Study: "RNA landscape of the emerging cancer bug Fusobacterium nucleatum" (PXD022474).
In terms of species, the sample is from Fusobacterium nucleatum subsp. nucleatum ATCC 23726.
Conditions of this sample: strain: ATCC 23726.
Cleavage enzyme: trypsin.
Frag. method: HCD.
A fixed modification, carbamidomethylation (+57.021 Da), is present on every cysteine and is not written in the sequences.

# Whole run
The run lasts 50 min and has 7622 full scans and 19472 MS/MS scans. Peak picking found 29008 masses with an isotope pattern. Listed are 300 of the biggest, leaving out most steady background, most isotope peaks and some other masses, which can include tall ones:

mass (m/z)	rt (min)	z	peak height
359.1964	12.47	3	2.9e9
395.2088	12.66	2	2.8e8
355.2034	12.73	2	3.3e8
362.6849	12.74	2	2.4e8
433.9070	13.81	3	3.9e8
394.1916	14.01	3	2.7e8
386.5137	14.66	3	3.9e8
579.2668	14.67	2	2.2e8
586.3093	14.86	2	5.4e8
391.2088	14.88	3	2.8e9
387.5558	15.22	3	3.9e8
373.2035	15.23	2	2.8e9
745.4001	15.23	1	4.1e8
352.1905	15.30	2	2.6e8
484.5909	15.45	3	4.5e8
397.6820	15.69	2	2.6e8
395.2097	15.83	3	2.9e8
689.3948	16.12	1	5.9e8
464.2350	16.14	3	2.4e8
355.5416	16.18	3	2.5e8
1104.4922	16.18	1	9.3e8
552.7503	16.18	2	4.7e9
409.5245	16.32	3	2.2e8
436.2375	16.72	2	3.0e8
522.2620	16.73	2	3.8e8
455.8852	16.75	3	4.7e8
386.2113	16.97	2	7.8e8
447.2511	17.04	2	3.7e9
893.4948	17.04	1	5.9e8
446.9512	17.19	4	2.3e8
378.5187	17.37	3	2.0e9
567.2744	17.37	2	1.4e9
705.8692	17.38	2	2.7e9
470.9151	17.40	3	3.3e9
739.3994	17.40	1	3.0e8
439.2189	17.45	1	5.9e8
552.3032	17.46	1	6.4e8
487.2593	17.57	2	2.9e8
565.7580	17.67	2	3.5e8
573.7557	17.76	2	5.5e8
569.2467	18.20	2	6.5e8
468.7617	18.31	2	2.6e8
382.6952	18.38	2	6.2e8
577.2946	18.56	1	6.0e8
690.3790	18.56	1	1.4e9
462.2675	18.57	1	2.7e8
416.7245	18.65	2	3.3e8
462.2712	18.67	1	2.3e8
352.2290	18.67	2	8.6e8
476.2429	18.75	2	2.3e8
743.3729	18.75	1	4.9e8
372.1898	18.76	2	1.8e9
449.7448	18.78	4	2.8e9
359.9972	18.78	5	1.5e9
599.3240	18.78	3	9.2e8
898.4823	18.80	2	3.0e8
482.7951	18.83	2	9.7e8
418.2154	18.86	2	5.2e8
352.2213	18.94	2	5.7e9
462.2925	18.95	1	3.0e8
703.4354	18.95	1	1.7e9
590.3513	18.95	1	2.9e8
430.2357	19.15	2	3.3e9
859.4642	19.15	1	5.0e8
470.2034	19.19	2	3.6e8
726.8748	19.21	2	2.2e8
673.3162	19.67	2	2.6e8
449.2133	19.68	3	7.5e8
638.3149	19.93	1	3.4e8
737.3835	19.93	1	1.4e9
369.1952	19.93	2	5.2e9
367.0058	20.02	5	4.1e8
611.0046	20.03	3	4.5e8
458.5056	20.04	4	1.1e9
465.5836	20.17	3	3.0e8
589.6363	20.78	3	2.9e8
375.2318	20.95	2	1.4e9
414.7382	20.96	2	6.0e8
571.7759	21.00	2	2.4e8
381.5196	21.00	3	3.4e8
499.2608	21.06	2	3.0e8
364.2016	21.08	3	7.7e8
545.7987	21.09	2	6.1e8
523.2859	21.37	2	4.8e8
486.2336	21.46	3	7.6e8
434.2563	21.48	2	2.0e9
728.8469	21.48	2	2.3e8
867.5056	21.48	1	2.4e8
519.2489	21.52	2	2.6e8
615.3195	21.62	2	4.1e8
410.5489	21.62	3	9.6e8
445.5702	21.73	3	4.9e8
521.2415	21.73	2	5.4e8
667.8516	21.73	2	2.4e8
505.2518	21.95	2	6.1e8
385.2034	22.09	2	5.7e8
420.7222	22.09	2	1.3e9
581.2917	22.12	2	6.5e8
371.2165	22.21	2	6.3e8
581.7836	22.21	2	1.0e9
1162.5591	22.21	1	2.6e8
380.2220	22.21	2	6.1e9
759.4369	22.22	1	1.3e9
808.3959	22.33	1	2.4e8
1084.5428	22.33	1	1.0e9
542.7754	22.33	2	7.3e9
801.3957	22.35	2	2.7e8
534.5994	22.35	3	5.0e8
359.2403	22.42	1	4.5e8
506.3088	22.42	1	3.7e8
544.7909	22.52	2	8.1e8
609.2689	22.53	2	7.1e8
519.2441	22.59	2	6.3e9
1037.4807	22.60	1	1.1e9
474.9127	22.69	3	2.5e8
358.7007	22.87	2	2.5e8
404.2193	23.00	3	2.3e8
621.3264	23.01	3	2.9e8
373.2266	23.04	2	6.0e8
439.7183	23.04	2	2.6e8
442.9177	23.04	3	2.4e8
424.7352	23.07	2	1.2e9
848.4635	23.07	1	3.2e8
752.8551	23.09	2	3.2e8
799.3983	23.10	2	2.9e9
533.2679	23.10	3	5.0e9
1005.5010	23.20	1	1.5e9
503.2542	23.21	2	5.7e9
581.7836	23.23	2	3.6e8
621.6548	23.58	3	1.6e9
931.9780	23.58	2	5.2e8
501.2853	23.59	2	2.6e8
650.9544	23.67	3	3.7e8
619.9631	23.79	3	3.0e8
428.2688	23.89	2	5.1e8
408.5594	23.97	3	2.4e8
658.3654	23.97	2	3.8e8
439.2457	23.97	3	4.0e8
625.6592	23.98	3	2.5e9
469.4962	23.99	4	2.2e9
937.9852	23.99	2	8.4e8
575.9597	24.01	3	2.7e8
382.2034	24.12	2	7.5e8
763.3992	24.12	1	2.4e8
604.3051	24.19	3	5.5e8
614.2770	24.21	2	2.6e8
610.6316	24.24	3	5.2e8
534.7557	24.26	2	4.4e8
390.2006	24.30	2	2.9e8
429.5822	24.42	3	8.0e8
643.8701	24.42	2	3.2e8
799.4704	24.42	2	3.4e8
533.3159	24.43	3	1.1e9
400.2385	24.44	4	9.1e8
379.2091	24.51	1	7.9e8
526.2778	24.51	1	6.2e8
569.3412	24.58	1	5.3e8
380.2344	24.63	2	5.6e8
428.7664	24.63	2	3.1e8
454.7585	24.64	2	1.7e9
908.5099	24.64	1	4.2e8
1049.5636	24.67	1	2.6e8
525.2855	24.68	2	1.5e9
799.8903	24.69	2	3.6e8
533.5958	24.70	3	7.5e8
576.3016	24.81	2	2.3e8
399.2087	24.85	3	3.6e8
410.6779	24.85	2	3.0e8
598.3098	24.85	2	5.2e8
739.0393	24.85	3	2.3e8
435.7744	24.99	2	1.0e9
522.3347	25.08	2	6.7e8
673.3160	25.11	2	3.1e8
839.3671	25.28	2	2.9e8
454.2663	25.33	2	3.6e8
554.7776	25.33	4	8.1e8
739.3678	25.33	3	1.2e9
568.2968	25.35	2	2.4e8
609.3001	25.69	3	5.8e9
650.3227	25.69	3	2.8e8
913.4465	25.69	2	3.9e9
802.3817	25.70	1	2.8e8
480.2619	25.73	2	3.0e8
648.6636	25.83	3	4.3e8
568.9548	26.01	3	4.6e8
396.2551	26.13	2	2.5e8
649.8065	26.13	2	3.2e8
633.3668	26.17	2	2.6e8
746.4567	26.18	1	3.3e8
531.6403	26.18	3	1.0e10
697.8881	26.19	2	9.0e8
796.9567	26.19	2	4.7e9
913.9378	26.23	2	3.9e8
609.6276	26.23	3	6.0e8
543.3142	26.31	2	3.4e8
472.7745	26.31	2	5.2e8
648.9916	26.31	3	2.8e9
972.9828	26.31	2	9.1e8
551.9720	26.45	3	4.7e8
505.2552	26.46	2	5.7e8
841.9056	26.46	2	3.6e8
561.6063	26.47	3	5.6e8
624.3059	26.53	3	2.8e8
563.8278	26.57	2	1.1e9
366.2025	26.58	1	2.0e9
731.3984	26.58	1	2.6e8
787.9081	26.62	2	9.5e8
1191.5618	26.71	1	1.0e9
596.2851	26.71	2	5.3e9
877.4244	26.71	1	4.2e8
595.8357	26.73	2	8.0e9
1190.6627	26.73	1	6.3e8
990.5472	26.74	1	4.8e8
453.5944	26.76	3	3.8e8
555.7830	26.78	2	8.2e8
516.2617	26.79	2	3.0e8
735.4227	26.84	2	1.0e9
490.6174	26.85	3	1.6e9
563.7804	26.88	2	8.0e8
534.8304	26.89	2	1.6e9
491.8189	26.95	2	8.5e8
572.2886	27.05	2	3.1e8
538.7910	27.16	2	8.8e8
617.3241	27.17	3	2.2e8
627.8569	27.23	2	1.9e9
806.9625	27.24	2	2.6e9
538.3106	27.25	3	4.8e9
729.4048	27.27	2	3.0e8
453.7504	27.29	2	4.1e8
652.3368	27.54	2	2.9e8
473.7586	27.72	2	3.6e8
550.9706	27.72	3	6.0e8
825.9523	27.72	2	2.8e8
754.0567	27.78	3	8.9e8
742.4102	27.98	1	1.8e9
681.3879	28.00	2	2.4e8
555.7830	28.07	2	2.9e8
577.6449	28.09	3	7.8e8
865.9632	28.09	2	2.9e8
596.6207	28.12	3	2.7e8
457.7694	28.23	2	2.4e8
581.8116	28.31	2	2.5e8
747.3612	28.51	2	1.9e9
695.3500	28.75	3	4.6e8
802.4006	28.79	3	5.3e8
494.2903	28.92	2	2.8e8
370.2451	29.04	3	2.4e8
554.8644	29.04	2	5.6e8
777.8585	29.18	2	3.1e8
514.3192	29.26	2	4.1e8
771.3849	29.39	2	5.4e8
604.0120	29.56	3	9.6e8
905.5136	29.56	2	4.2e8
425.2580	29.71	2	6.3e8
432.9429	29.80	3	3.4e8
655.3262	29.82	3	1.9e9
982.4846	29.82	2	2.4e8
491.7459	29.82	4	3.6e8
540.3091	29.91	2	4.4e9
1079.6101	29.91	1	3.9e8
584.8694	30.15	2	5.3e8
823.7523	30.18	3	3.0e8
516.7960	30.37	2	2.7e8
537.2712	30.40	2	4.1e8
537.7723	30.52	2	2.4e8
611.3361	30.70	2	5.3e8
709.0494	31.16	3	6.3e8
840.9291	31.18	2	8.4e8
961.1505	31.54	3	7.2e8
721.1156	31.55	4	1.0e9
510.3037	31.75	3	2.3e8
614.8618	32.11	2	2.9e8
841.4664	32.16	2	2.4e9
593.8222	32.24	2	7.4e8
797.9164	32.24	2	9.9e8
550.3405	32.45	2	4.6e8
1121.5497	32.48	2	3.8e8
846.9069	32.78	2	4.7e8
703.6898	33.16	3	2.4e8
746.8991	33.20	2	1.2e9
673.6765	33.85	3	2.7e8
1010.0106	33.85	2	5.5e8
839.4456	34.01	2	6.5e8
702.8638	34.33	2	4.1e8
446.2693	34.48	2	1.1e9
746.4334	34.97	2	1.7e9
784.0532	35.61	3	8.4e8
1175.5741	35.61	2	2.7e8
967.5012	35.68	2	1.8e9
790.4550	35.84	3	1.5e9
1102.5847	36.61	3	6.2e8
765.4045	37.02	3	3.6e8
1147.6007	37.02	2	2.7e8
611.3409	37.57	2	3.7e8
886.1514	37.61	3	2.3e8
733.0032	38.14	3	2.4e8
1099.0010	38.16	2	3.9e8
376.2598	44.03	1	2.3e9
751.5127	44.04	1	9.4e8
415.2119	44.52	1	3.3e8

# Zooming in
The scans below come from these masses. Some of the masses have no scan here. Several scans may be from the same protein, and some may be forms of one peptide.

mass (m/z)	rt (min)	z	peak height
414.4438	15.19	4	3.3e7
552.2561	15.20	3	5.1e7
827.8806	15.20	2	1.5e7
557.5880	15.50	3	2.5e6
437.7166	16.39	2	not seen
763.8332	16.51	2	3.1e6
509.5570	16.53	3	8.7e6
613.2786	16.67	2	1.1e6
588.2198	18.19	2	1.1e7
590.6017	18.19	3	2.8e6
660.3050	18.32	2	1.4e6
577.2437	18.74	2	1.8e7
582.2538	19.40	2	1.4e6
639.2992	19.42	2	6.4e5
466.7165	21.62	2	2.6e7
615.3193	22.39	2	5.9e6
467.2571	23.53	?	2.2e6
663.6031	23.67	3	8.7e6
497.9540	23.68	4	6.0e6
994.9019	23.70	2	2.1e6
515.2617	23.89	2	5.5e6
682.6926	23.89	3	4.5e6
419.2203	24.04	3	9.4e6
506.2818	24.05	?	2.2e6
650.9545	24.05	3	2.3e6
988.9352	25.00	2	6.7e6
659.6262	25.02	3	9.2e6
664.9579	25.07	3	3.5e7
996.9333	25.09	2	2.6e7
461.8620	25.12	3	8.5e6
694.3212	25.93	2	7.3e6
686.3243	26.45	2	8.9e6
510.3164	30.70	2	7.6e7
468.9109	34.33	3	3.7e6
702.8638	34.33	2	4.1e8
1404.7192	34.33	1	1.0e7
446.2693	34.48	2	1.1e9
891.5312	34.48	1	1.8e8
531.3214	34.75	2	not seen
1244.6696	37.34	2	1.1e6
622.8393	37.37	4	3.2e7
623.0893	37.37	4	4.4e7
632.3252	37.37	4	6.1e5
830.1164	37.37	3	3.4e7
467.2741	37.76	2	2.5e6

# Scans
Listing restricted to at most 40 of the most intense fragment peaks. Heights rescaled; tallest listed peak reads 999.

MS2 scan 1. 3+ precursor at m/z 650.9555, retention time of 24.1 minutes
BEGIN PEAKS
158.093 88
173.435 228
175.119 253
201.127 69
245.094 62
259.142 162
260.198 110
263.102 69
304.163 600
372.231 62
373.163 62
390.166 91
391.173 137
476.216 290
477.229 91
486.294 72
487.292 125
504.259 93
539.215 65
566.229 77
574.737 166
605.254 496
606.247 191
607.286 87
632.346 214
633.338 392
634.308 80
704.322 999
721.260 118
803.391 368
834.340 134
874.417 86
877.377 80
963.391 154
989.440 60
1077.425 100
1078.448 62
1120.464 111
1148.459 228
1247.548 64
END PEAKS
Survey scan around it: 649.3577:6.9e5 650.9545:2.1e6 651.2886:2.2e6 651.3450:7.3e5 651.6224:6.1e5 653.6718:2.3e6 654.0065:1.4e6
Identified fragments:
175.119  y1
304.163  y2
476.216  y4
605.254  y5
704.322  y6
803.391  y7
874.417  y8
721.260  b6
834.340  b7
963.391  b8
1077.425  b9
539.215  b9^2
1148.459  b10
574.737  b10^2
1247.548  b11
158.093  y1-17
607.286  y11-17^2
566.229  b10-17^2
1120.464  a10
Ranking: {"SSDCRDLENAVVEGDER": "99%"}

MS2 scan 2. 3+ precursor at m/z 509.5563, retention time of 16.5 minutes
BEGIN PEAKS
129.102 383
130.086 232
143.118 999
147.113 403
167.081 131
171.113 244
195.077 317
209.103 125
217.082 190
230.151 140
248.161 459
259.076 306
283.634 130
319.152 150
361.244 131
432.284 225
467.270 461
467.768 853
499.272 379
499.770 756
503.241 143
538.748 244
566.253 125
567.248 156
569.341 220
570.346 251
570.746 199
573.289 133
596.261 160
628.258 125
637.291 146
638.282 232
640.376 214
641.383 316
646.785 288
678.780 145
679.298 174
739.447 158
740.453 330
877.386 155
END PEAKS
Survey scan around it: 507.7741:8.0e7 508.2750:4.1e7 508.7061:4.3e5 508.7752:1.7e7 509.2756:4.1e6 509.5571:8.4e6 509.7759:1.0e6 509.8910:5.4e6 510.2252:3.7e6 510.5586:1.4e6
Identified fragments:
147.113  y1
570.746  y9^2
628.258  y10^2
678.780  y11^2
171.113  b2
129.102  y1-18
130.086  y1-17
877.386  y7-64
596.261  y10-64^2
646.785  y11-64^2
143.118  a2
Ranking: {"GLTDAQM[+15.9949]DDRM[+15.9949]NK": "90%"}

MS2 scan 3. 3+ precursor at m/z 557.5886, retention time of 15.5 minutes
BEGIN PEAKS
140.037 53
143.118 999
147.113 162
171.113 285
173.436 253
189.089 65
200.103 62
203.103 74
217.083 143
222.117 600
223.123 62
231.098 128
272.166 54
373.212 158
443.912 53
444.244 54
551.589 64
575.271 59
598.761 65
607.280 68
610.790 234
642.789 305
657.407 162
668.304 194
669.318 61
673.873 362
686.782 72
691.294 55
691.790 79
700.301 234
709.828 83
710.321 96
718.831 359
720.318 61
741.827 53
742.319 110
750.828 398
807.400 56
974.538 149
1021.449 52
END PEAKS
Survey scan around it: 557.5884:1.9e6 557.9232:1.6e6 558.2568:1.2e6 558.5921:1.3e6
Identified fragments:
147.113  y1
642.789  y10^2
700.301  y11^2
750.828  y12^2
171.113  b2
598.761  y9-17^2
610.790  y10-64^2
668.304  y11-64^2
691.294  y11-18^2
691.790  y11-17^2
718.831  y12-64^2
741.827  y12-18^2
742.319  y12-17^2
143.118  a2
551.589  prec-18^3
189.089  TD-28 internal
200.103  AQ internal
217.083  TD internal
Ranking: {"GLTDAQM[+31.9898]DDRM[+15.9949]NKK": "40%", "something else": "60%"}

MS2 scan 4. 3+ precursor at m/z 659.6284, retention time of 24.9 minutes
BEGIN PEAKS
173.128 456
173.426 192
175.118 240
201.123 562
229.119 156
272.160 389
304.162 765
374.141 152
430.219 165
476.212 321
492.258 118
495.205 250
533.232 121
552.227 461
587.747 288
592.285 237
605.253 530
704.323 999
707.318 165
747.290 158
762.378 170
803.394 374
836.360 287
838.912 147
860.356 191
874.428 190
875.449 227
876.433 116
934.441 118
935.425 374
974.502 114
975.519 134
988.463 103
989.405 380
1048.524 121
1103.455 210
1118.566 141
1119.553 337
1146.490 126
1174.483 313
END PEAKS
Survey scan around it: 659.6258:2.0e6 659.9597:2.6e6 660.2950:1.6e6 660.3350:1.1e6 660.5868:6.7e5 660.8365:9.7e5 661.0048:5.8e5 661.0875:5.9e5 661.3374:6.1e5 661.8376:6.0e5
Compared with scan 1, this peptide measures about 26.02 Da heavier. Recurring here: scan 1's y1, y2, y4, y5, y6, y7 and y8. Moved by the same mass, divided by the ion's charge: that scan's b7 to 860.356, b8 to 989.405, b9 to 1103.455, b9^2 to 552.227, b10 to 1174.483.
Identified fragments:
175.118  y1
304.162  y2
476.212  y4
605.253  y5
704.323  y6
803.394  y7
874.428  y8
988.463  y9
374.141  b6^2
860.356  b7
989.405  b8
495.205  b8^2
1103.455  b9
552.227  b9^2
1174.483  b10
587.747  b10^2
1146.490  a10
201.123  DL-28 internal
229.119  DL internal
Ranking: {"[+26.0157]-SSDCRDLENAVVEGDER": "75%", "something else": "25%"}

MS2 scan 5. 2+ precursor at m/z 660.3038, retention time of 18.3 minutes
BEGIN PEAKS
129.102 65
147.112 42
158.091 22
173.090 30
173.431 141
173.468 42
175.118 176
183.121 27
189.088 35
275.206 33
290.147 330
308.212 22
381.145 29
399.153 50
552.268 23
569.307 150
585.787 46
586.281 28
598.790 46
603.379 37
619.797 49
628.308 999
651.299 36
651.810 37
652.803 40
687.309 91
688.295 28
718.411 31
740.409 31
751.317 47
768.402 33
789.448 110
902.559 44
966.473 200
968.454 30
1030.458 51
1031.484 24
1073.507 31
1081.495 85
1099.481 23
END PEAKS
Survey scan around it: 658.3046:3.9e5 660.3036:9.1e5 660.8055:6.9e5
Identified fragments:
175.118  y1
290.147  y2
751.317  y6
183.121  b1
569.307  b5
768.402  b7
1030.458  b9
158.091  y1-17
687.309  y6-64
552.268  b5-17
966.473  b9-64
1081.495  b10-64
740.409  a7
628.308  prec-64^2
651.299  prec-18^2
Ranking: {"[+26.0157]-RGLTDAQM[+15.9949]DDR": "80%", "something else": "20%"}

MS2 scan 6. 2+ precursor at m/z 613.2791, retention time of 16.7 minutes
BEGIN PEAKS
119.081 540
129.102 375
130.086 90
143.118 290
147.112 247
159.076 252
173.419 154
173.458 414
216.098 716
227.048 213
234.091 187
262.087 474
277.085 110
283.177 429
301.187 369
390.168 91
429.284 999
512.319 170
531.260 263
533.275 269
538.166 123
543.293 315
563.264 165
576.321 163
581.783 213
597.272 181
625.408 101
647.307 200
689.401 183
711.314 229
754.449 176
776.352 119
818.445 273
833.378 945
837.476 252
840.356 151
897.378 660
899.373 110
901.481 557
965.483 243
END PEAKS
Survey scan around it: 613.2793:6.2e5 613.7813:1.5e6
Identified fragments:
597.272  y5
711.314  y6
840.356  y7
897.378  y8
159.076  b2
216.098  b3
776.352  y7-64
833.378  y8-64
Ranking: {"TGGIGENSSM[+15.9949]TR": "99%"}

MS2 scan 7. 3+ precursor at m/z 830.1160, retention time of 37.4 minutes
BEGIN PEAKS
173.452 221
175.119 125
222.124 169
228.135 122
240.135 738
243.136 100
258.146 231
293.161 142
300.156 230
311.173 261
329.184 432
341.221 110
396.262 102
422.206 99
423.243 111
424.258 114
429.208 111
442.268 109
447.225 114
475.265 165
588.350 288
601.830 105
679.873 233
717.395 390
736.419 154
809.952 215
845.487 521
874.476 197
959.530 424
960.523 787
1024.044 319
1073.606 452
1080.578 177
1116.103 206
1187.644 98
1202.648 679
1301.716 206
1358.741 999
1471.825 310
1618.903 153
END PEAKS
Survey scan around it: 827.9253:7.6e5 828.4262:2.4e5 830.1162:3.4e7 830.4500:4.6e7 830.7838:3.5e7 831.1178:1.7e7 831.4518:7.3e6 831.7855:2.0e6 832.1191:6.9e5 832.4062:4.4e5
Identified fragments:
175.119  y1
475.265  y4
588.350  y5
717.395  y6
845.487  y7
423.243  y7^2
960.523  y8
1073.606  y9
1202.648  y10
601.830  y10^2
1301.716  y11
1358.741  y12
679.873  y12^2
1471.825  y13
736.419  y13^2
1618.903  y14
809.952  y14^2
874.476  y15^2
959.530  y17^2
1024.044  y18^2
1080.578  y19^2
1116.103  y20^2
258.146  b2
329.184  b3
442.268  b4
1187.644  b11
240.135  b2-18
311.173  b3-18
424.258  b4-18
228.135  IN internal
243.136  LE internal
300.156  LEG internal
447.225  GLEF internal
Ranking: {"EKALEGLEFLGVELDKEINSVR": "99%"}

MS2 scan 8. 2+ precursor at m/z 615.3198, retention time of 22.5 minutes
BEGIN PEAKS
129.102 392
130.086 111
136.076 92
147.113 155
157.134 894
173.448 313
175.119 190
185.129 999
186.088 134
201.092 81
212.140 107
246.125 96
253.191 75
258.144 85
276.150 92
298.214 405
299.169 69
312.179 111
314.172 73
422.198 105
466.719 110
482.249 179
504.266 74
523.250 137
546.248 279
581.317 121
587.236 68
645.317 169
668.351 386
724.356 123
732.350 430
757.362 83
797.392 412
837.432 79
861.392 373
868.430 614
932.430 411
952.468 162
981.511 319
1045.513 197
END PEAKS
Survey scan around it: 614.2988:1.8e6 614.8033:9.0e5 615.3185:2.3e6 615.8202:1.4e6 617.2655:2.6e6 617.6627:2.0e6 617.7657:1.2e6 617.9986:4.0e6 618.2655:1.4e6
Identified fragments:
175.119  y1
312.179  y2
546.248  y4
645.317  y5
732.350  y6
861.392  y7
932.430  y8
466.719  y8^2
1045.513  y9
185.129  b2
298.214  b3
482.249  y4-64
581.317  y5-64
668.351  y6-64
797.392  y7-64
422.198  y7-18^2
868.430  y8-64
981.511  y9-64
157.134  a2
314.172  LAE internal
Ranking: {"AILAESVSM[+15.9949]HR": "99%"}

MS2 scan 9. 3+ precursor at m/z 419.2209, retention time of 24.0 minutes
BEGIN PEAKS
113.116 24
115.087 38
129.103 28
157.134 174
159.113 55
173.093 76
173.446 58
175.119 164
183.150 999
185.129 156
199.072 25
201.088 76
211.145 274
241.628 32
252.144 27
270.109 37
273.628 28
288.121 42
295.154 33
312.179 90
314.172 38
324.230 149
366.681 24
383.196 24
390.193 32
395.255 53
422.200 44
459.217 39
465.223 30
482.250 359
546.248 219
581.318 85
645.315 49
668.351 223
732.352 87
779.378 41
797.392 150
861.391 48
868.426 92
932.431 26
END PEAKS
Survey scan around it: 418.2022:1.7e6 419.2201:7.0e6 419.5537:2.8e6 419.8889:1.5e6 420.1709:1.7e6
Relative to scan 8, the neutral mass is about 26.02 Da heavier. The peaks in common include scan 8's y1, y2, y4, y5, y6, y7 and y8. Shifted by that mass: that scan's b2 to 211.145, b3 to 324.230.
Identified fragments:
175.119  y1
312.179  y2
459.217  y3
546.248  y4
273.628  y4^2
645.315  y5
732.352  y6
366.681  y6^2
861.391  y7
932.431  y8
211.145  b2
324.230  b3
295.154  y2-17
482.250  y4-64
241.628  y4-64^2
581.318  y5-64
668.351  y6-64
797.392  y7-64
422.200  y7-18^2
868.426  y8-64
183.150  a2
157.134  LA-28 internal
173.093  AE-28 internal
185.129  LA internal
201.088  AE internal
270.109  AES-18 internal
288.121  AES internal
314.172  LAE internal
Ranking: {"[+26.0157]-AILAESVSM[+15.9949]HR": "85%", "something else": "15%"}

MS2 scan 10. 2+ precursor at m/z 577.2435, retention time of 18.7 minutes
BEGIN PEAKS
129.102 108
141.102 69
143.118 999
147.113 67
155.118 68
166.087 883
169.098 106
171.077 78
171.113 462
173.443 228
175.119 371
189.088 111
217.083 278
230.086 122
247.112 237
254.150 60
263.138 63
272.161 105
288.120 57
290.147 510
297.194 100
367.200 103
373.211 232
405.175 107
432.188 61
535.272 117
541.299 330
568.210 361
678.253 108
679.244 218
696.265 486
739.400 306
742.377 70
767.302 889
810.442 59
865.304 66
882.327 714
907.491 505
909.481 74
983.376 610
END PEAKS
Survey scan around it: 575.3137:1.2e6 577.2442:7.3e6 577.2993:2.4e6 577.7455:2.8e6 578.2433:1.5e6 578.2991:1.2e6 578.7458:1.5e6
Identified fragments:
175.119  y1
290.147  y2
405.175  y3
568.210  y4
696.265  y5
767.302  y6
882.327  y7
983.376  y8
171.113  b2
272.161  b3
678.253  y5-18
679.244  y5-17
865.304  y7-17
254.150  b3-18
143.118  a2
189.088  TD-28 internal
217.083  TD internal
288.120  TDA internal
Ranking: {"GLTDAQM[+31.9898]DDR": "90%"}

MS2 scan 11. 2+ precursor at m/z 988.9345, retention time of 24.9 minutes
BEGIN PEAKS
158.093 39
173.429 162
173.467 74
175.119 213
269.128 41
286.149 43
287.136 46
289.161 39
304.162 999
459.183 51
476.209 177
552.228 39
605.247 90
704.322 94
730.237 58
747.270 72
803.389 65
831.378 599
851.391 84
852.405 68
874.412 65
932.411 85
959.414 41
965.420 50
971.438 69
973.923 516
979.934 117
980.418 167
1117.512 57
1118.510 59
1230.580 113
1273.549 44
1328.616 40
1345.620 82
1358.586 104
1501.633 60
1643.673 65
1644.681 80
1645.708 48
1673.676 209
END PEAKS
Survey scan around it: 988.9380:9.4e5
Against scan 1, the neutral mass is about 26.01 Da heavier. Shared peaks include scan 1's y1, y2, y4, y5, y6, y7 and y8. Shifted by that mass, divided by the ion's charge: scan 1's b6 to 747.270, b9^2 to 552.228, b11 to 1273.549.
Identified fragments:
175.119  y1
304.162  y2
476.209  y4
605.247  y5
704.322  y6
803.389  y7
874.412  y8
1117.512  y10
1230.580  y11
1345.620  y12
831.378  y14^2
932.411  y16^2
747.270  b6
552.228  b9^2
1273.549  b11
1501.633  b13
1673.676  b15
158.093  y1-17
286.149  y2-18
287.136  y2-17
459.183  y4-17
971.438  y9-17
1328.616  y12-17
730.237  b6-17
1645.708  a15
979.934  prec-18^2
980.418  prec-17^2
1118.510  y10 M+1
Ranking: {"[+26.0157]-SSDCRDLENAVVEGDER": "90%"}

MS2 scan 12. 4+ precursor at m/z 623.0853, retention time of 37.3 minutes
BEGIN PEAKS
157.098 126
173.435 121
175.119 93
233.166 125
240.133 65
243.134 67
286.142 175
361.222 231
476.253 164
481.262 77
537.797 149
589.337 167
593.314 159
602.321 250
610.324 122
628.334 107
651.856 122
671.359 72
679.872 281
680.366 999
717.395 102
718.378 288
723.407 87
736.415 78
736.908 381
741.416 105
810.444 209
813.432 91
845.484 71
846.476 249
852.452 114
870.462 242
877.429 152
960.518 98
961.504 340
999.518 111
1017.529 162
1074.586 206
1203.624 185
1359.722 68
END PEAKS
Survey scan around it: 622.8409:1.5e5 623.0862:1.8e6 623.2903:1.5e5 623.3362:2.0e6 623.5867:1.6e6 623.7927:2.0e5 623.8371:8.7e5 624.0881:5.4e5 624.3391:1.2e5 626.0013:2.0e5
Compared with scan 7, this peptide measures about 0.99 Da heavier. Recurring here: scan 7's y1. Moved by the same mass: scan 7's y4 to 476.253, y5 to 589.337, y6 to 718.378, y7 to 846.476, y8 to 961.504.
Identified fragments:
175.119  y1
361.222  y3
476.253  y4
589.337  y5
718.378  y6
846.476  y7
961.504  y8
1074.586  y9
537.797  y9^2
1203.624  y10
602.321  y10^2
651.856  y11^2
1359.722  y12
680.366  y12^2
736.908  y13^2
810.444  y14^2
628.334  b6
741.416  b7
870.462  b8
1017.529  b9
593.314  y10-18^2
671.359  y12-18^2
240.133  b2-18
610.324  b6-18
723.407  b7-18
852.452  b8-18
999.518  b9-18
813.432  b15-18^2
157.098  GV internal
243.134  LE internal
286.142  GVE internal
Ranking: {"EKALEGLEFLGVELDKEIN[+0.9840]SVR": "99%"}

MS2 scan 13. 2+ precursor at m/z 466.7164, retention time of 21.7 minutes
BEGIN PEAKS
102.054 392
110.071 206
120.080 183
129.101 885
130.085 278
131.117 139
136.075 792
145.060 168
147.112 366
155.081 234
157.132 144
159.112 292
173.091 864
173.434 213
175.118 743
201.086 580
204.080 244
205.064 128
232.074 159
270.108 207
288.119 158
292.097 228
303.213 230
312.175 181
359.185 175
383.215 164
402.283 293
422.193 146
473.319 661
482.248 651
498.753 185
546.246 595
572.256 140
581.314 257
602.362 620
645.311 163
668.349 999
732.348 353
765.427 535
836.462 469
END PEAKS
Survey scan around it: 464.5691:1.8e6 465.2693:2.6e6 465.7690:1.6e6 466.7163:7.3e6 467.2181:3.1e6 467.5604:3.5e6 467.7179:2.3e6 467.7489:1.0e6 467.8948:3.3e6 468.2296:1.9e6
Compared with scan 8, the neutral mass is about 297.21 Da lighter. Recurring here: that scan's y1, y2, y4, y5 and y6.
Identified fragments:
175.118  y1
312.175  y2
546.246  y4
645.311  y5
732.348  y6
201.086  b2
288.119  b3
482.248  y4-64
581.314  y5-64
668.349  y6-64
422.193  y7-18^2
270.108  b3-18
173.091  a2
102.054  immonium E
110.071  immonium H
Ranking: {"AESVSM[+15.9949]HR": "99%"}

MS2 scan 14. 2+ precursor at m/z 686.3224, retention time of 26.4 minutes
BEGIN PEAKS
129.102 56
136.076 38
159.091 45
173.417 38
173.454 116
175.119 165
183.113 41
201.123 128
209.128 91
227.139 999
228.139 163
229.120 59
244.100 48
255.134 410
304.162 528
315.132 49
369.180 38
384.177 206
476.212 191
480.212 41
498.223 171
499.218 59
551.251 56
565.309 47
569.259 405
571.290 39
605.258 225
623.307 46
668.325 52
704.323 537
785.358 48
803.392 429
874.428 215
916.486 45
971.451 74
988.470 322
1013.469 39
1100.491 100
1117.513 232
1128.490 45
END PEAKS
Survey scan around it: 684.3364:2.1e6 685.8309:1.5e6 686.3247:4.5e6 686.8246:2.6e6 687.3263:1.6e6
Against scan 11, this peptide measures about 605.22 Da lighter. The peaks in common include that scan's y1, y2, y4, y5, y6, y7, y8 and y10. Shifted by that mass: scan 11's b11 to 668.325 (b6 here).
Identified fragments:
175.119  y1
304.162  y2
476.212  y4
605.258  y5
704.323  y6
803.392  y7
874.428  y8
988.470  y9
1117.513  y10
255.134  b2
384.177  b3
498.223  b4
569.259  b5
668.325  b6
971.451  y9-17
1100.491  y10-17
480.212  b4-18
551.251  b5-18
227.139  a2
201.123  VE-28 internal
229.120  VE internal
315.132  ENA internal
Ranking: {"[+26.0157]-DLENAVVEGDER": "80%", "something else": "20%"}

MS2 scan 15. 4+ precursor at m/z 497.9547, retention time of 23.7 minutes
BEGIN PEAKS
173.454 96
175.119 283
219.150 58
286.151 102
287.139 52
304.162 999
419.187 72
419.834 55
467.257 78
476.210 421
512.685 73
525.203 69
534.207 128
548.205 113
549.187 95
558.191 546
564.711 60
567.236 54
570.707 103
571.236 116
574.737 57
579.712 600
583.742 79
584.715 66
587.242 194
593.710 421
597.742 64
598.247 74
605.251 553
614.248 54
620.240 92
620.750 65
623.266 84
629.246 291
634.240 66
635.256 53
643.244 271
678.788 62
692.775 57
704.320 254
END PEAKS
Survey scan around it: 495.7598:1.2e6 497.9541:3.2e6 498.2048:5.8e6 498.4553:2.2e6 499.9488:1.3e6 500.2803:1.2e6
Relative to scan 1, this peptide measures about 37.95 Da heavier. The peaks in common include scan 1's y1, y2, y4, y5 and y6. Moved by the same mass, divided by the ion's charge: scan 1's b9^2 to 558.191, b10^2 to 593.710.
Identified fragments:
175.119  y1
304.162  y2
419.187  y3
476.210  y4
605.251  y5
704.320  y6
558.191  b9^2
593.710  b10^2
643.244  b11^2
692.775  b12^2
286.151  y2-18
287.139  y2-17
587.242  y5-18
549.187  b9-18^2
634.240  b11-18^2
Ranking: {"SSDCRDLENAVVEGDER plus a calcium ion in place of two protons (+37.947 Da), site not determined": "90%"}

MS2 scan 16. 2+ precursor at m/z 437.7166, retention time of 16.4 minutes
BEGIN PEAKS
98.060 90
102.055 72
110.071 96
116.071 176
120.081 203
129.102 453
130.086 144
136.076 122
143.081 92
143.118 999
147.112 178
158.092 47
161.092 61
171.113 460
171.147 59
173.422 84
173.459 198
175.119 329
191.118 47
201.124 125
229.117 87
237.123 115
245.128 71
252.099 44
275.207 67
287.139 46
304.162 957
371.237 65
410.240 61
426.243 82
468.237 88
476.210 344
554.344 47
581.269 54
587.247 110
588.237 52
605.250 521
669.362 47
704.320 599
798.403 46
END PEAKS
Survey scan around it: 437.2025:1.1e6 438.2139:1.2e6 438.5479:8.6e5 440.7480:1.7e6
Compared with scan 1, the neutral mass is about 1076.43 Da lighter. The peaks in common include that scan's y1, y2, y4, y5 and y6.
Identified fragments:
175.119  y1
304.162  y2
476.210  y4
605.250  y5
704.320  y6
171.113  b2
158.092  y1-17
587.247  y5-18
143.118  a2
201.124  VE-28 internal
229.117  VE internal
102.055  immonium E
Ranking: {"AVVEGDER": "99%"}

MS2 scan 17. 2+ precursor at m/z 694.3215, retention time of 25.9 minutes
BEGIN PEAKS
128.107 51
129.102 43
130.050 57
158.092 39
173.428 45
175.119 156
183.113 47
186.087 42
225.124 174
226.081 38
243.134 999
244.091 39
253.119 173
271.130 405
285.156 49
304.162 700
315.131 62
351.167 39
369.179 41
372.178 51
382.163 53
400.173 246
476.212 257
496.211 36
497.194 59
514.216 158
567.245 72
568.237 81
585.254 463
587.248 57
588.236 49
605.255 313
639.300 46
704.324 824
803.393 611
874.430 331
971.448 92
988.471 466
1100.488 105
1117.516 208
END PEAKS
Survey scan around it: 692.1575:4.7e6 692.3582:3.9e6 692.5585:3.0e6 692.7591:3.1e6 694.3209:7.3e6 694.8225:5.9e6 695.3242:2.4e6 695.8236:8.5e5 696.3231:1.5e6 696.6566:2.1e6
Identified fragments:
175.119  y1
304.162  y2
476.212  y4
605.255  y5
704.324  y6
803.393  y7
874.430  y8
988.471  y9
1117.516  y10
271.130  b2
400.173  b3
514.216  b4
585.254  b5
158.092  y1-17
587.248  y5-18
971.448  y9-17
1100.488  y10-17
253.119  b2-18
382.163  b3-18
496.211  b4-18
497.194  b4-17
567.245  b5-18
130.050  a1
243.134  a2
372.178  a3
186.087  NA internal
285.156  NAV internal
315.131  ENA internal
Ranking: {"[+42.0106]-DLENAVVEGDER": "30%", "something else": "70%"}

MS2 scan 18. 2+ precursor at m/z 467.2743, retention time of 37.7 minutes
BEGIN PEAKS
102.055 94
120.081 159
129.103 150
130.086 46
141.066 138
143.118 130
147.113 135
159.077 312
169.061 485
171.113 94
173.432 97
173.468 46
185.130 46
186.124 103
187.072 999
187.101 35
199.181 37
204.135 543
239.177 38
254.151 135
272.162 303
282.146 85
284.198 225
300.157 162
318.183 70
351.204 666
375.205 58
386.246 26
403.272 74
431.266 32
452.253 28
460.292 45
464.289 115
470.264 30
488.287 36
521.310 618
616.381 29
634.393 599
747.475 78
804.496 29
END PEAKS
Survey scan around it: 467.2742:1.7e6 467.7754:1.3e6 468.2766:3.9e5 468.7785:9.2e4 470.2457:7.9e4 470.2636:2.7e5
Identified fragments:
147.113  y1
204.135  y2
351.204  y3
464.289  y4
521.310  y5
634.393  y6
747.475  y7
804.496  y8
187.072  b2
300.157  b3
470.264  b5
129.103  y1-18
130.086  y1-17
186.124  y2-18
169.061  b2-18
282.146  b3-18
452.253  b5-18
102.055  a1
159.077  a2
272.162  a3
143.118  GI-28 internal
171.113  GI internal
284.198  GIL internal
318.183  GLF internal
375.205  GLFG internal
431.266  LGLF internal
120.081  immonium F
Ranking: {"[+42.0106]-SGILGLFGK": "90%"}

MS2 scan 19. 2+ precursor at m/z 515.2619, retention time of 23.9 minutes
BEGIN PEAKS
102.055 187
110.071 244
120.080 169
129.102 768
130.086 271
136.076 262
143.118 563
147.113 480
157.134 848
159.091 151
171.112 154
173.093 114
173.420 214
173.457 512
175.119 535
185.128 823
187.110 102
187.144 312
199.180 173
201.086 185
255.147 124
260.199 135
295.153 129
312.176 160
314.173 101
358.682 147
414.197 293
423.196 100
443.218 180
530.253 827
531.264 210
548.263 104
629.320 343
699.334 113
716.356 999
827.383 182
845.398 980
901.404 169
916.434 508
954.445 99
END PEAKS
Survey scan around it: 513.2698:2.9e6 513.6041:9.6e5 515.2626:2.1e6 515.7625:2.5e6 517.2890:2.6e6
Relative to scan 8, the neutral mass is about 200.12 Da lighter. Shared peaks include scan 8's y1 and y2. Moved by the same mass: scan 8's y9 to 845.398 (y7 here).
Identified fragments:
175.119  y1
312.176  y2
443.218  y3
530.253  y4
629.320  y5
716.356  y6
358.682  y6^2
845.398  y7
423.196  y7^2
916.434  y8
185.128  b2
314.173  b3
295.153  y2-17
699.334  y6-17
827.383  y7-18
414.197  y7-18^2
157.134  a2
173.093  AE-28 internal
187.110  SV internal
201.086  AE internal
102.055  immonium E
110.071  immonium H
Ranking: {"LAESVSMHR": "99%"}

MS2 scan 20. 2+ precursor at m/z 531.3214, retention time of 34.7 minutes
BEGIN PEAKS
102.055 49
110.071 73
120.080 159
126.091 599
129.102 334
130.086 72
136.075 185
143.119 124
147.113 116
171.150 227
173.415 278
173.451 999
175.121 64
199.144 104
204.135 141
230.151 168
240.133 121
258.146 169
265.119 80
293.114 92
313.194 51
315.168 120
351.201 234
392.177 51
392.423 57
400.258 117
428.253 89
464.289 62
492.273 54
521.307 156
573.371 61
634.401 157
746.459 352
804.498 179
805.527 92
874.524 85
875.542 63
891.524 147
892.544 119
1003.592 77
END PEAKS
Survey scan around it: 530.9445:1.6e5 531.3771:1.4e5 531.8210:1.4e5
Against scan 18, this peptide measures about 128.09 Da heavier. Shared peaks include that scan's y1, y2, y3, y4, y5, y6 and y8. Shifted by that mass: that scan's b2 to 315.168 (b3 here), b3 to 428.253 (b4 here).
Identified fragments:
147.113  y1
204.135  y2
351.201  y3
464.289  y4
521.307  y5
634.401  y6
804.498  y8
891.524  y9
258.146  b2
315.168  b3
428.253  b4
129.102  y1-18
130.086  y1-17
240.133  b2-18
143.119  a1
230.151  a2
400.258  a4
120.080  immonium F
Ranking: {"[+42.0106]-KSGILGLFGK": "55%", "K[+42.0106]SGILGLFGK": "35%"}
The doubt is over which residue is modified.

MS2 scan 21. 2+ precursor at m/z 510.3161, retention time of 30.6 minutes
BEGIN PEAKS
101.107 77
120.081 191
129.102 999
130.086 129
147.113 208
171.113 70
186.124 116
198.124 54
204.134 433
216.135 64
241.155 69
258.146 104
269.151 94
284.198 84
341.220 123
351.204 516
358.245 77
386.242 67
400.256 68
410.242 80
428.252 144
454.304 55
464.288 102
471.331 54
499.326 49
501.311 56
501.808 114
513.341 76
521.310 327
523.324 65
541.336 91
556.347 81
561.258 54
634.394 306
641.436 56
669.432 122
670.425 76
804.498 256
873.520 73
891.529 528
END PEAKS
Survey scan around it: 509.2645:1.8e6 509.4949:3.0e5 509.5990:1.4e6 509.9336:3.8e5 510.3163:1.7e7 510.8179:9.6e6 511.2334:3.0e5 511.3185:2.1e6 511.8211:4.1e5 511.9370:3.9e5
Against scan 18, this peptide measures about 86.08 Da heavier. Recurring here: that scan's y1, y2, y3, y4, y5, y6 and y8. Shifted by that mass: scan 18's b3 to 386.242 (b4 here), b5 to 556.347 (b6 here).
Identified fragments:
147.113  y1
204.134  y2
351.204  y3
464.288  y4
521.310  y5
634.394  y6
804.498  y8
891.529  y9
216.135  b2
386.242  b4
499.326  b5
556.347  b6
669.432  b7
873.520  b9
129.102  y1-18
130.086  y1-17
186.124  y2-18
198.124  b2-18
101.107  a1
358.245  a4
471.331  a5
641.436  a7
501.311  prec-18^2
501.808  prec-17^2
171.113  GI internal
258.146  SGI internal
284.198  GIL internal
341.220  GILG internal
120.081  immonium F
Ranking: {"KSGILGLFGK": "99%"}

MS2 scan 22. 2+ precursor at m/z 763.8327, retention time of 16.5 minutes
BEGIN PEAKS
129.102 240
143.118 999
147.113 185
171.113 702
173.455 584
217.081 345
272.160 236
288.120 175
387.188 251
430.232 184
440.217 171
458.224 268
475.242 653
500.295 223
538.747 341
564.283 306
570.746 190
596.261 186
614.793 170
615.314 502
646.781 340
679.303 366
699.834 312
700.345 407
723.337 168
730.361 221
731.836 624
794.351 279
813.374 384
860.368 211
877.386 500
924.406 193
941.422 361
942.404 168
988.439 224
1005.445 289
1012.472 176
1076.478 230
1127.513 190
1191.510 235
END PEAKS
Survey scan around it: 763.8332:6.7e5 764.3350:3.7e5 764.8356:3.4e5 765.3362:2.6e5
Same neutral mass as scan 2, in a different charge state and at about the same time. Shared peaks include scan 2's b2, y1 and y9^2.
Identified fragments:
147.113  y1
794.351  y6
570.746  y9^2
171.113  b2
272.160  b3
387.188  b4
458.224  b5
129.102  y1-18
500.295  y4-64
877.386  y7-64
1005.445  y8-64
1076.478  y9-64
1191.510  y10-64
440.217  b5-18
143.118  a2
430.232  a5
731.836  prec-64^2
288.120  TDA internal
Ranking: {"GLTDAQM[+15.9949]DDRM[+15.9949]NK": "99%"}

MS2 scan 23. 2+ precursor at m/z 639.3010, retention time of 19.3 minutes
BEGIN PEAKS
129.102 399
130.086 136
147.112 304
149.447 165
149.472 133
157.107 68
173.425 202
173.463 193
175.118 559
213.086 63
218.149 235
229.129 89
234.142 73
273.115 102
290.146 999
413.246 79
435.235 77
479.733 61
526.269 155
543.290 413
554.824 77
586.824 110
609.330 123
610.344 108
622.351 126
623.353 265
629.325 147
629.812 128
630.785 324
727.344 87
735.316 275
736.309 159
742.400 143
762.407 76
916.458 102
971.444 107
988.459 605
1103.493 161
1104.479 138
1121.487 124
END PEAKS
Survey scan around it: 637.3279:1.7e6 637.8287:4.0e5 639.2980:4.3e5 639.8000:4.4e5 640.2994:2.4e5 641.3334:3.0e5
Identified fragments:
175.118  y1
290.146  y2
735.316  y6
1121.487  y10
543.290  b5
988.459  b9
1103.493  b10
157.107  y1-18
273.115  y2-17
1104.479  y10-17
526.269  b5-17
971.444  b9-17
630.785  prec-17^2
Ranking: {"RGLTDAQMDDR": "90%"}

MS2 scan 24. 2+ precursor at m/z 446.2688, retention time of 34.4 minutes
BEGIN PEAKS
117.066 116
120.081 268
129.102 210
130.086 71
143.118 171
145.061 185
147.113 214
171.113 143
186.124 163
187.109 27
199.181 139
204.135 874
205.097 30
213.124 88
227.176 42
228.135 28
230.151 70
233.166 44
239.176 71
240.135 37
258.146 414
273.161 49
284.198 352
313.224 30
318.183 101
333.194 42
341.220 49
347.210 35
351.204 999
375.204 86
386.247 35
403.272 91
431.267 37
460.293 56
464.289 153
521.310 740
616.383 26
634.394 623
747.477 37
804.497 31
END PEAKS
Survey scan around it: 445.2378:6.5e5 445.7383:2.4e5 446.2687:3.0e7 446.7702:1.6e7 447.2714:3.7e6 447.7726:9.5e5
Relative to scan 18, this peptide measures about 42.01 Da lighter. Recurring here: scan 18's y1, y2, y3, y4, y5, y6, y7 and y8. Shifted by that mass: scan 18's b2 to 145.061, b3 to 258.146.
Identified fragments:
147.113  y1
204.135  y2
351.204  y3
464.289  y4
521.310  y5
634.394  y6
747.477  y7
804.497  y8
145.061  b2
258.146  b3
129.102  y1-18
130.086  y1-17
186.124  y2-18
187.109  y2-17
333.194  y3-18
240.135  b3-18
117.066  a2
230.151  a3
143.118  GI-28 internal
171.113  GI internal
199.181  IL-28 internal
205.097  FG internal
227.176  IL internal
284.198  GIL internal
318.183  GLF internal
341.220  GILG internal
375.204  GLFG internal
431.267  LGLF internal
120.081  immonium F
Ranking: {"SGILGLFGK": "99%"}

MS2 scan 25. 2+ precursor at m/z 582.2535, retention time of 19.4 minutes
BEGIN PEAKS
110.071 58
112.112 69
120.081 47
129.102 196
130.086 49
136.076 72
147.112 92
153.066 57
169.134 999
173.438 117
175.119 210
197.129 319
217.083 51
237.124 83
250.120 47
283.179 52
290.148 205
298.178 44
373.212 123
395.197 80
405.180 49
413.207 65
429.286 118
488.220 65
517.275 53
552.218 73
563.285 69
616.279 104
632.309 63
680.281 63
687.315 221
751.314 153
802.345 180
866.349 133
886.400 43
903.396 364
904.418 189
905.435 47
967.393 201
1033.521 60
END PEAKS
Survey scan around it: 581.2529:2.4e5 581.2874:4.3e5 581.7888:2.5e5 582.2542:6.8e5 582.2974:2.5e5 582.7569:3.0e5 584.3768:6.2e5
Relative to scan 10, this peptide measures about 10.02 Da heavier. Shared peaks include that scan's y1, y2 and y3.
Identified fragments:
175.119  y1
290.148  y2
405.180  y3
552.218  y4
680.281  y5
751.314  y6
866.349  y7
967.393  y8
197.129  b2
298.178  b3
413.207  b4
616.279  y5-64
687.315  y6-64
802.345  y7-64
903.396  y8-64
395.197  b4-18
169.134  a2
217.083  TD internal
Ranking: {"[+26.0157]-GLTDAQM[+15.9949]DDR": "85%", "something else": "15%"}

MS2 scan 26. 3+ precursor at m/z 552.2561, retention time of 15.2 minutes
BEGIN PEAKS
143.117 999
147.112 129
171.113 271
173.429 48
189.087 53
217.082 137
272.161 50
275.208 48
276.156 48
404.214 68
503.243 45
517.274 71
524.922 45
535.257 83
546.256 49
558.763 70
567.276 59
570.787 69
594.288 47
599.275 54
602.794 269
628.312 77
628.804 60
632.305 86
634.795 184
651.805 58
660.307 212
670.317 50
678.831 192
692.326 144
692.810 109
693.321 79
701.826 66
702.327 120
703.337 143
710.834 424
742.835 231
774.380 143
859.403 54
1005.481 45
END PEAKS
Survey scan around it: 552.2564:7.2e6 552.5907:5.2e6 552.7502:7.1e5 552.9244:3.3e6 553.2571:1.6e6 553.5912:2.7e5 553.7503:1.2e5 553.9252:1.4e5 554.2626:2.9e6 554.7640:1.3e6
Against scan 22, this peptide measures about 128.10 Da heavier. Shared peaks include that scan's b2, b3 and y1. Moved by the same mass, divided by the ion's charge: scan 22's y9^2 to 634.795 (y10^2 here).
Identified fragments:
147.112  y1
275.208  y2
404.214  y6^2
599.275  y9^2
634.795  y10^2
742.835  y12^2
171.113  b2
272.161  b3
1005.481  y8-64
567.276  y9-64^2
602.794  y10-64^2
710.834  y12-64^2
143.117  a2
546.256  prec-18^3
189.087  TD-28 internal
217.082  TD internal
Ranking: {"GLTDAQM[+15.9949]DDRM[+15.9949]NKK": "99%"}
Likely also present: DSQAADDQVR, charge 2, m/z 552.75; its peaks: y4 517.274, y5 632.305, y6 703.337, y7 774.380

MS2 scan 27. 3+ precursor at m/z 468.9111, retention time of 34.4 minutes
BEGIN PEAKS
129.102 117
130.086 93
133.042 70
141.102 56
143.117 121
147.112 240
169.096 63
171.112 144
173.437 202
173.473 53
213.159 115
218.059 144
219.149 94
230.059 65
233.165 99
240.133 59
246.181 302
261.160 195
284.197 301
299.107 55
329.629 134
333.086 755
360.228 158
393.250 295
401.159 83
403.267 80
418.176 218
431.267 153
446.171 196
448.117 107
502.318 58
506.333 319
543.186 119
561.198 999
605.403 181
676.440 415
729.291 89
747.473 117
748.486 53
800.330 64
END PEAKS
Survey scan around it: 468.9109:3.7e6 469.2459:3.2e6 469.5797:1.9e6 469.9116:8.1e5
Identified fragments:
147.112  y1
246.181  y2
393.250  y3
506.333  y4
605.403  y5
676.440  y6
747.473  y7
218.059  b2
333.086  b3
446.171  b4
561.198  b5
729.291  b7
800.330  b8
129.102  y1-18
130.086  y1-17
543.186  b5-18
133.042  a1
418.176  a4
141.102  PA-28 internal
143.117  AV-28 internal
169.096  PA internal
171.112  AV internal
213.159  VL internal
233.165  LF-28 internal
240.133  PAA internal
261.160  LF internal
284.197  AVL internal
360.228  VLF internal
431.267  AVLF internal
Ranking: {"CGDIDPAAVLFVK": "99%"}

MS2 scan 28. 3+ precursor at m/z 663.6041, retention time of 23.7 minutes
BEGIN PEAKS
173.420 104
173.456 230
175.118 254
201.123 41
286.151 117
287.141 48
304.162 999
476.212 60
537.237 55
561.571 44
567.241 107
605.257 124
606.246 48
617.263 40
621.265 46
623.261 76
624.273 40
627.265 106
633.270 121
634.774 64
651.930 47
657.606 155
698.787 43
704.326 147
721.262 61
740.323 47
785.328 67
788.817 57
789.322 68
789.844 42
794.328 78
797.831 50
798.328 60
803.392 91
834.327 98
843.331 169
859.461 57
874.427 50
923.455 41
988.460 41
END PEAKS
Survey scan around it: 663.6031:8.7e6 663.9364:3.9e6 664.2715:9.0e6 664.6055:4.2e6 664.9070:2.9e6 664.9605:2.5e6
The same neutral mass as scan 15, at another charge and at about the same time. A modification may sit on another residue here, which would move the fragments between the two sites. The peaks in common include scan 15's y1, y2, y4, y5 and y6.
Identified fragments:
175.118  y1
304.162  y2
476.212  y4
605.257  y5
704.326  y6
803.392  y7
874.427  y8
988.460  y9
634.774  y11^2
567.241  y14^3
721.262  b6
834.327  b7
843.331  b15^2
286.151  y2-18
287.141  y2-17
657.606  prec-18^3
Ranking: {"SSDCRDLENAVVEGDER with a calcium ion in place of two protons (+37.947 Da) (unlocalised)": "90%"}

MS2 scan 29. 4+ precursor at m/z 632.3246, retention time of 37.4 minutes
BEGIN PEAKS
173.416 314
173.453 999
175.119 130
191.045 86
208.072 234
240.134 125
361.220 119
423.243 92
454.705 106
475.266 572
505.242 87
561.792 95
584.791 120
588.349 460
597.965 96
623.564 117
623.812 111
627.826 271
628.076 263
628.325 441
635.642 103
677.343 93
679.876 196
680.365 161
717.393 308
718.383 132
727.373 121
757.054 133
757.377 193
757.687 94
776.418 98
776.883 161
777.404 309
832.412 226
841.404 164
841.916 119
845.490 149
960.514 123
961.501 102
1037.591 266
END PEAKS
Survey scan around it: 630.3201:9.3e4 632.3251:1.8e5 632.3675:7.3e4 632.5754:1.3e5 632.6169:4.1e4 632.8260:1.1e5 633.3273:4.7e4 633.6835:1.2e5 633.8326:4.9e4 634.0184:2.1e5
Relative to scan 7, this peptide measures about 37.94 Da heavier. The peaks in common include scan 7's y1, y4, y5, y6, y7, y7^2, y8 and y12^2.
Identified fragments:
175.119  y1
361.220  y3
475.266  y4
588.349  y5
717.393  y6
845.490  y7
423.243  y7^2
960.514  y8
679.876  y12^2
757.054  y20^3
628.325  b6
454.705  b8^2
584.791  b10^2
841.404  b15^2
240.134  b2-18
832.412  b15-18^2
627.826  prec-18^4
628.076  prec-17^4
Ranking: {"EKALEGLEFLGVELDKEINSVR with a calcium ion in place of two protons (+37.947 Da) (unlocalised)": "90%"}

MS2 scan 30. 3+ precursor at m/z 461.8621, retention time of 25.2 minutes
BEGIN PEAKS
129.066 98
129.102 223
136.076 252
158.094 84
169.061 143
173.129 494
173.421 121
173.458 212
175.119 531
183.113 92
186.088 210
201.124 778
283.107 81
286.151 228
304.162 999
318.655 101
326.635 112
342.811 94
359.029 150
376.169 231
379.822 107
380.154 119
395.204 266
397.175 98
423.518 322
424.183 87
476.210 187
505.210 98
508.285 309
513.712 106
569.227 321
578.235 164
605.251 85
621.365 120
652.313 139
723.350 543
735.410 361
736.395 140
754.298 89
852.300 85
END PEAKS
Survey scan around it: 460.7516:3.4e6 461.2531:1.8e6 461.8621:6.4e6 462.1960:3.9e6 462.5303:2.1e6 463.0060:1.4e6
Identified fragments:
175.119  y1
304.162  y2
476.210  y4
513.712  y9^2
342.811  y9^3
578.235  y10^2
423.518  y11^3
158.094  y1-17
286.151  y2-18
569.227  y10-18^2
201.124  a2
Ranking: {"DLENAVVEGDER plus a calcium ion in place of two protons (+37.947 Da), site not determined": "40%", "something else": "60%"}

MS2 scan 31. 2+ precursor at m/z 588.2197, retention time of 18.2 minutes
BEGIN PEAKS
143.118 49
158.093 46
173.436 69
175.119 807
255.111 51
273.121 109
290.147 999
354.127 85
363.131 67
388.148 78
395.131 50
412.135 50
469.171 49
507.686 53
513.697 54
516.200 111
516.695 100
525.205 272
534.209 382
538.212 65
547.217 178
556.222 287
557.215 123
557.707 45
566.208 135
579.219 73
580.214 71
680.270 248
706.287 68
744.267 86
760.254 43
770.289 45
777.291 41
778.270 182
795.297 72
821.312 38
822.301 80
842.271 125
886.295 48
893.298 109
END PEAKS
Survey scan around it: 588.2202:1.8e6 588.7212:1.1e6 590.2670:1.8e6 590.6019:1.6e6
Identified fragments:
175.119  y1
290.147  y2
680.270  y5
886.295  b8
158.093  y1-17
273.121  y2-17
388.148  y3-17
143.118  a2
556.222  prec-64^2
579.219  prec-18^2
Ranking: {"GLTDAQM[+15.9949]DDR with a calcium ion in place of two protons (+37.947 Da) (unlocalised)": "25%", "something else": "75%"}

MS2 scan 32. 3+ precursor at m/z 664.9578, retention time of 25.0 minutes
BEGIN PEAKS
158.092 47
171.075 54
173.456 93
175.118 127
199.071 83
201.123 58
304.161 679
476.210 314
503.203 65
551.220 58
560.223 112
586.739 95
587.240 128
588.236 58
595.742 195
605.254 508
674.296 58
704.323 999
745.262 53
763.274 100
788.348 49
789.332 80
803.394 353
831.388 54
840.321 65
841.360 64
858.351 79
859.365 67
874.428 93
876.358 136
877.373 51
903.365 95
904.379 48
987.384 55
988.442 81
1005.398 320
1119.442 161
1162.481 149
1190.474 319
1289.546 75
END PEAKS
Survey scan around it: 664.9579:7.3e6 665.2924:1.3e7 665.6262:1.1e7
Relative to scan 1, this peptide measures about 42.01 Da heavier. Recurring here: that scan's y1, y2, y4, y5, y6, y7 and y8. Moved by the same mass, divided by the ion's charge: scan 1's b6 to 763.274, b7 to 876.358, b8 to 1005.398, b9 to 1119.442, b9^2 to 560.223.
Identified fragments:
175.118  y1
304.161  y2
476.210  y4
605.254  y5
704.323  y6
803.394  y7
874.428  y8
831.388  y14^2
763.274  b6
876.358  b7
1005.398  b8
503.203  b8^2
1119.442  b9
560.223  b9^2
1190.474  b10
595.742  b10^2
1289.546  b11
158.092  y1-17
587.240  y5-18
199.071  b2-18
745.262  b6-18
858.351  b7-18
987.384  b8-18
551.220  b9-18^2
586.739  b10-18^2
1162.481  a10
Ranking: {"[+42.0106]-SSDCRDLENAVVEGDER": "85%", "something else": "15%"}

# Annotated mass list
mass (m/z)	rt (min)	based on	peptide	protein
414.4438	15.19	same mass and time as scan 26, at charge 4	GLTDAQM[+15.9949]DDRM[+15.9949]NKK	ackA
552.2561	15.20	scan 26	GLTDAQM[+15.9949]DDRM[+15.9949]NKK	ackA
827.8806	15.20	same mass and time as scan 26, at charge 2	GLTDAQM[+15.9949]DDRM[+15.9949]NKK	ackA
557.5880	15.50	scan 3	GLTDAQM[+31.9898]DDRM[+15.9949]NKK (only a guess)	ackA, if the peptide is right
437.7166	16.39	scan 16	AVVEGDER	ackA
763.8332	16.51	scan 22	GLTDAQM[+15.9949]DDRM[+15.9949]NK	ackA
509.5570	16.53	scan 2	GLTDAQM[+15.9949]DDRM[+15.9949]NK	ackA
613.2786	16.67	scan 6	TGGIGENSSM[+15.9949]TR	ackA
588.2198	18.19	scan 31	GLTDAQM[+15.9949]DDR + a calcium ion in place of two protons (+37.947 Da) (site open) (only a guess)	ackA, if the peptide is right
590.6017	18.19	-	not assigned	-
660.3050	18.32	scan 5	[+26.0157]-RGLTDAQM[+15.9949]DDR (uncertain)	ackA, if the peptide is right
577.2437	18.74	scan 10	GLTDAQM[+31.9898]DDR	ackA
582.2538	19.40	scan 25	[+26.0157]-GLTDAQM[+15.9949]DDR	ackA
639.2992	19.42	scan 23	RGLTDAQMDDR	ackA
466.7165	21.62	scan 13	AESVSM[+15.9949]HR	ackA
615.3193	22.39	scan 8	AILAESVSM[+15.9949]HR	ackA
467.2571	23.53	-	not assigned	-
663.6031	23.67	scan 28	SSDCRDLENAVVEGDER and a calcium ion in place of two protons (+37.947 Da), position not fixed by the fragments	ackA
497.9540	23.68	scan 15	SSDCRDLENAVVEGDER and a calcium ion in place of two protons (+37.947 Da), position not fixed by the fragments	ackA
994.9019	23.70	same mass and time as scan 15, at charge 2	SSDCRDLENAVVEGDER and a calcium ion in place of two protons (+37.947 Da), position not fixed by the fragments	ackA
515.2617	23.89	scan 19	LAESVSMHR	ackA
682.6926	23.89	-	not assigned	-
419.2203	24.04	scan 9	[+26.0157]-AILAESVSM[+15.9949]HR	ackA
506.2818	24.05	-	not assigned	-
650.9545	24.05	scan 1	SSDCRDLENAVVEGDER	ackA
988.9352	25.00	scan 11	[+26.0157]-SSDCRDLENAVVEGDER	ackA
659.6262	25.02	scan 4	[+26.0157]-SSDCRDLENAVVEGDER (uncertain)	ackA, if the peptide is right
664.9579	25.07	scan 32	[+42.0106]-SSDCRDLENAVVEGDER	ackA
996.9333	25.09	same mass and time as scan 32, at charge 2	[+42.0106]-SSDCRDLENAVVEGDER	ackA
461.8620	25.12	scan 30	DLENAVVEGDER and a calcium ion in place of two protons (+37.947 Da), position not fixed by the fragments (only a guess)	ackA, if the peptide is right
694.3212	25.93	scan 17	[+42.0106]-DLENAVVEGDER (only a guess)	ackA, if the peptide is right
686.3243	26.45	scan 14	[+26.0157]-DLENAVVEGDER (uncertain)	ackA, if the peptide is right
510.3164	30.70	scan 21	KSGILGLFGK	ackA
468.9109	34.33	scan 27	CGDIDPAAVLFVK	ackA
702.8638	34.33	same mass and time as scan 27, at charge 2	CGDIDPAAVLFVK	ackA
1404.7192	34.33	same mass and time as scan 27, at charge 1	CGDIDPAAVLFVK	ackA
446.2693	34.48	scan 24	SGILGLFGK	ackA
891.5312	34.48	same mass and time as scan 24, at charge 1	SGILGLFGK	ackA
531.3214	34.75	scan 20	[+42.0106]-KSGILGLFGK (site uncertain)	ackA
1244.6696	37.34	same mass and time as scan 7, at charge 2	EKALEGLEFLGVELDKEINSVR	ackA
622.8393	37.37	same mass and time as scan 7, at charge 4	EKALEGLEFLGVELDKEINSVR	ackA
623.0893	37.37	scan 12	EKALEGLEFLGVELDKEIN[+0.9840]SVR	ackA
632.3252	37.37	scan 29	EKALEGLEFLGVELDKEINSVR, carrying a calcium ion in place of two protons (+37.947 Da) at an undetermined site	ackA
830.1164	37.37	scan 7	EKALEGLEFLGVELDKEINSVR	ackA
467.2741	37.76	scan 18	[+42.0106]-SGILGLFGK	ackA

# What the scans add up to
- Scans 1, 2, 6, 7, 8, 9, 10, 11, 12, 13, 15, 16, 18, 19, 20, 21, 22, 23, 24, 25, 26, 27, 28, 29 and 32: 14 peptides of Acetate kinase (ackA, Q8RED7). These scans cover residues 242-254, 257-308 and 329-362 of its 398 residues. Scans 3, 4, 5, 14, 17, 30 and 31 may belong here too.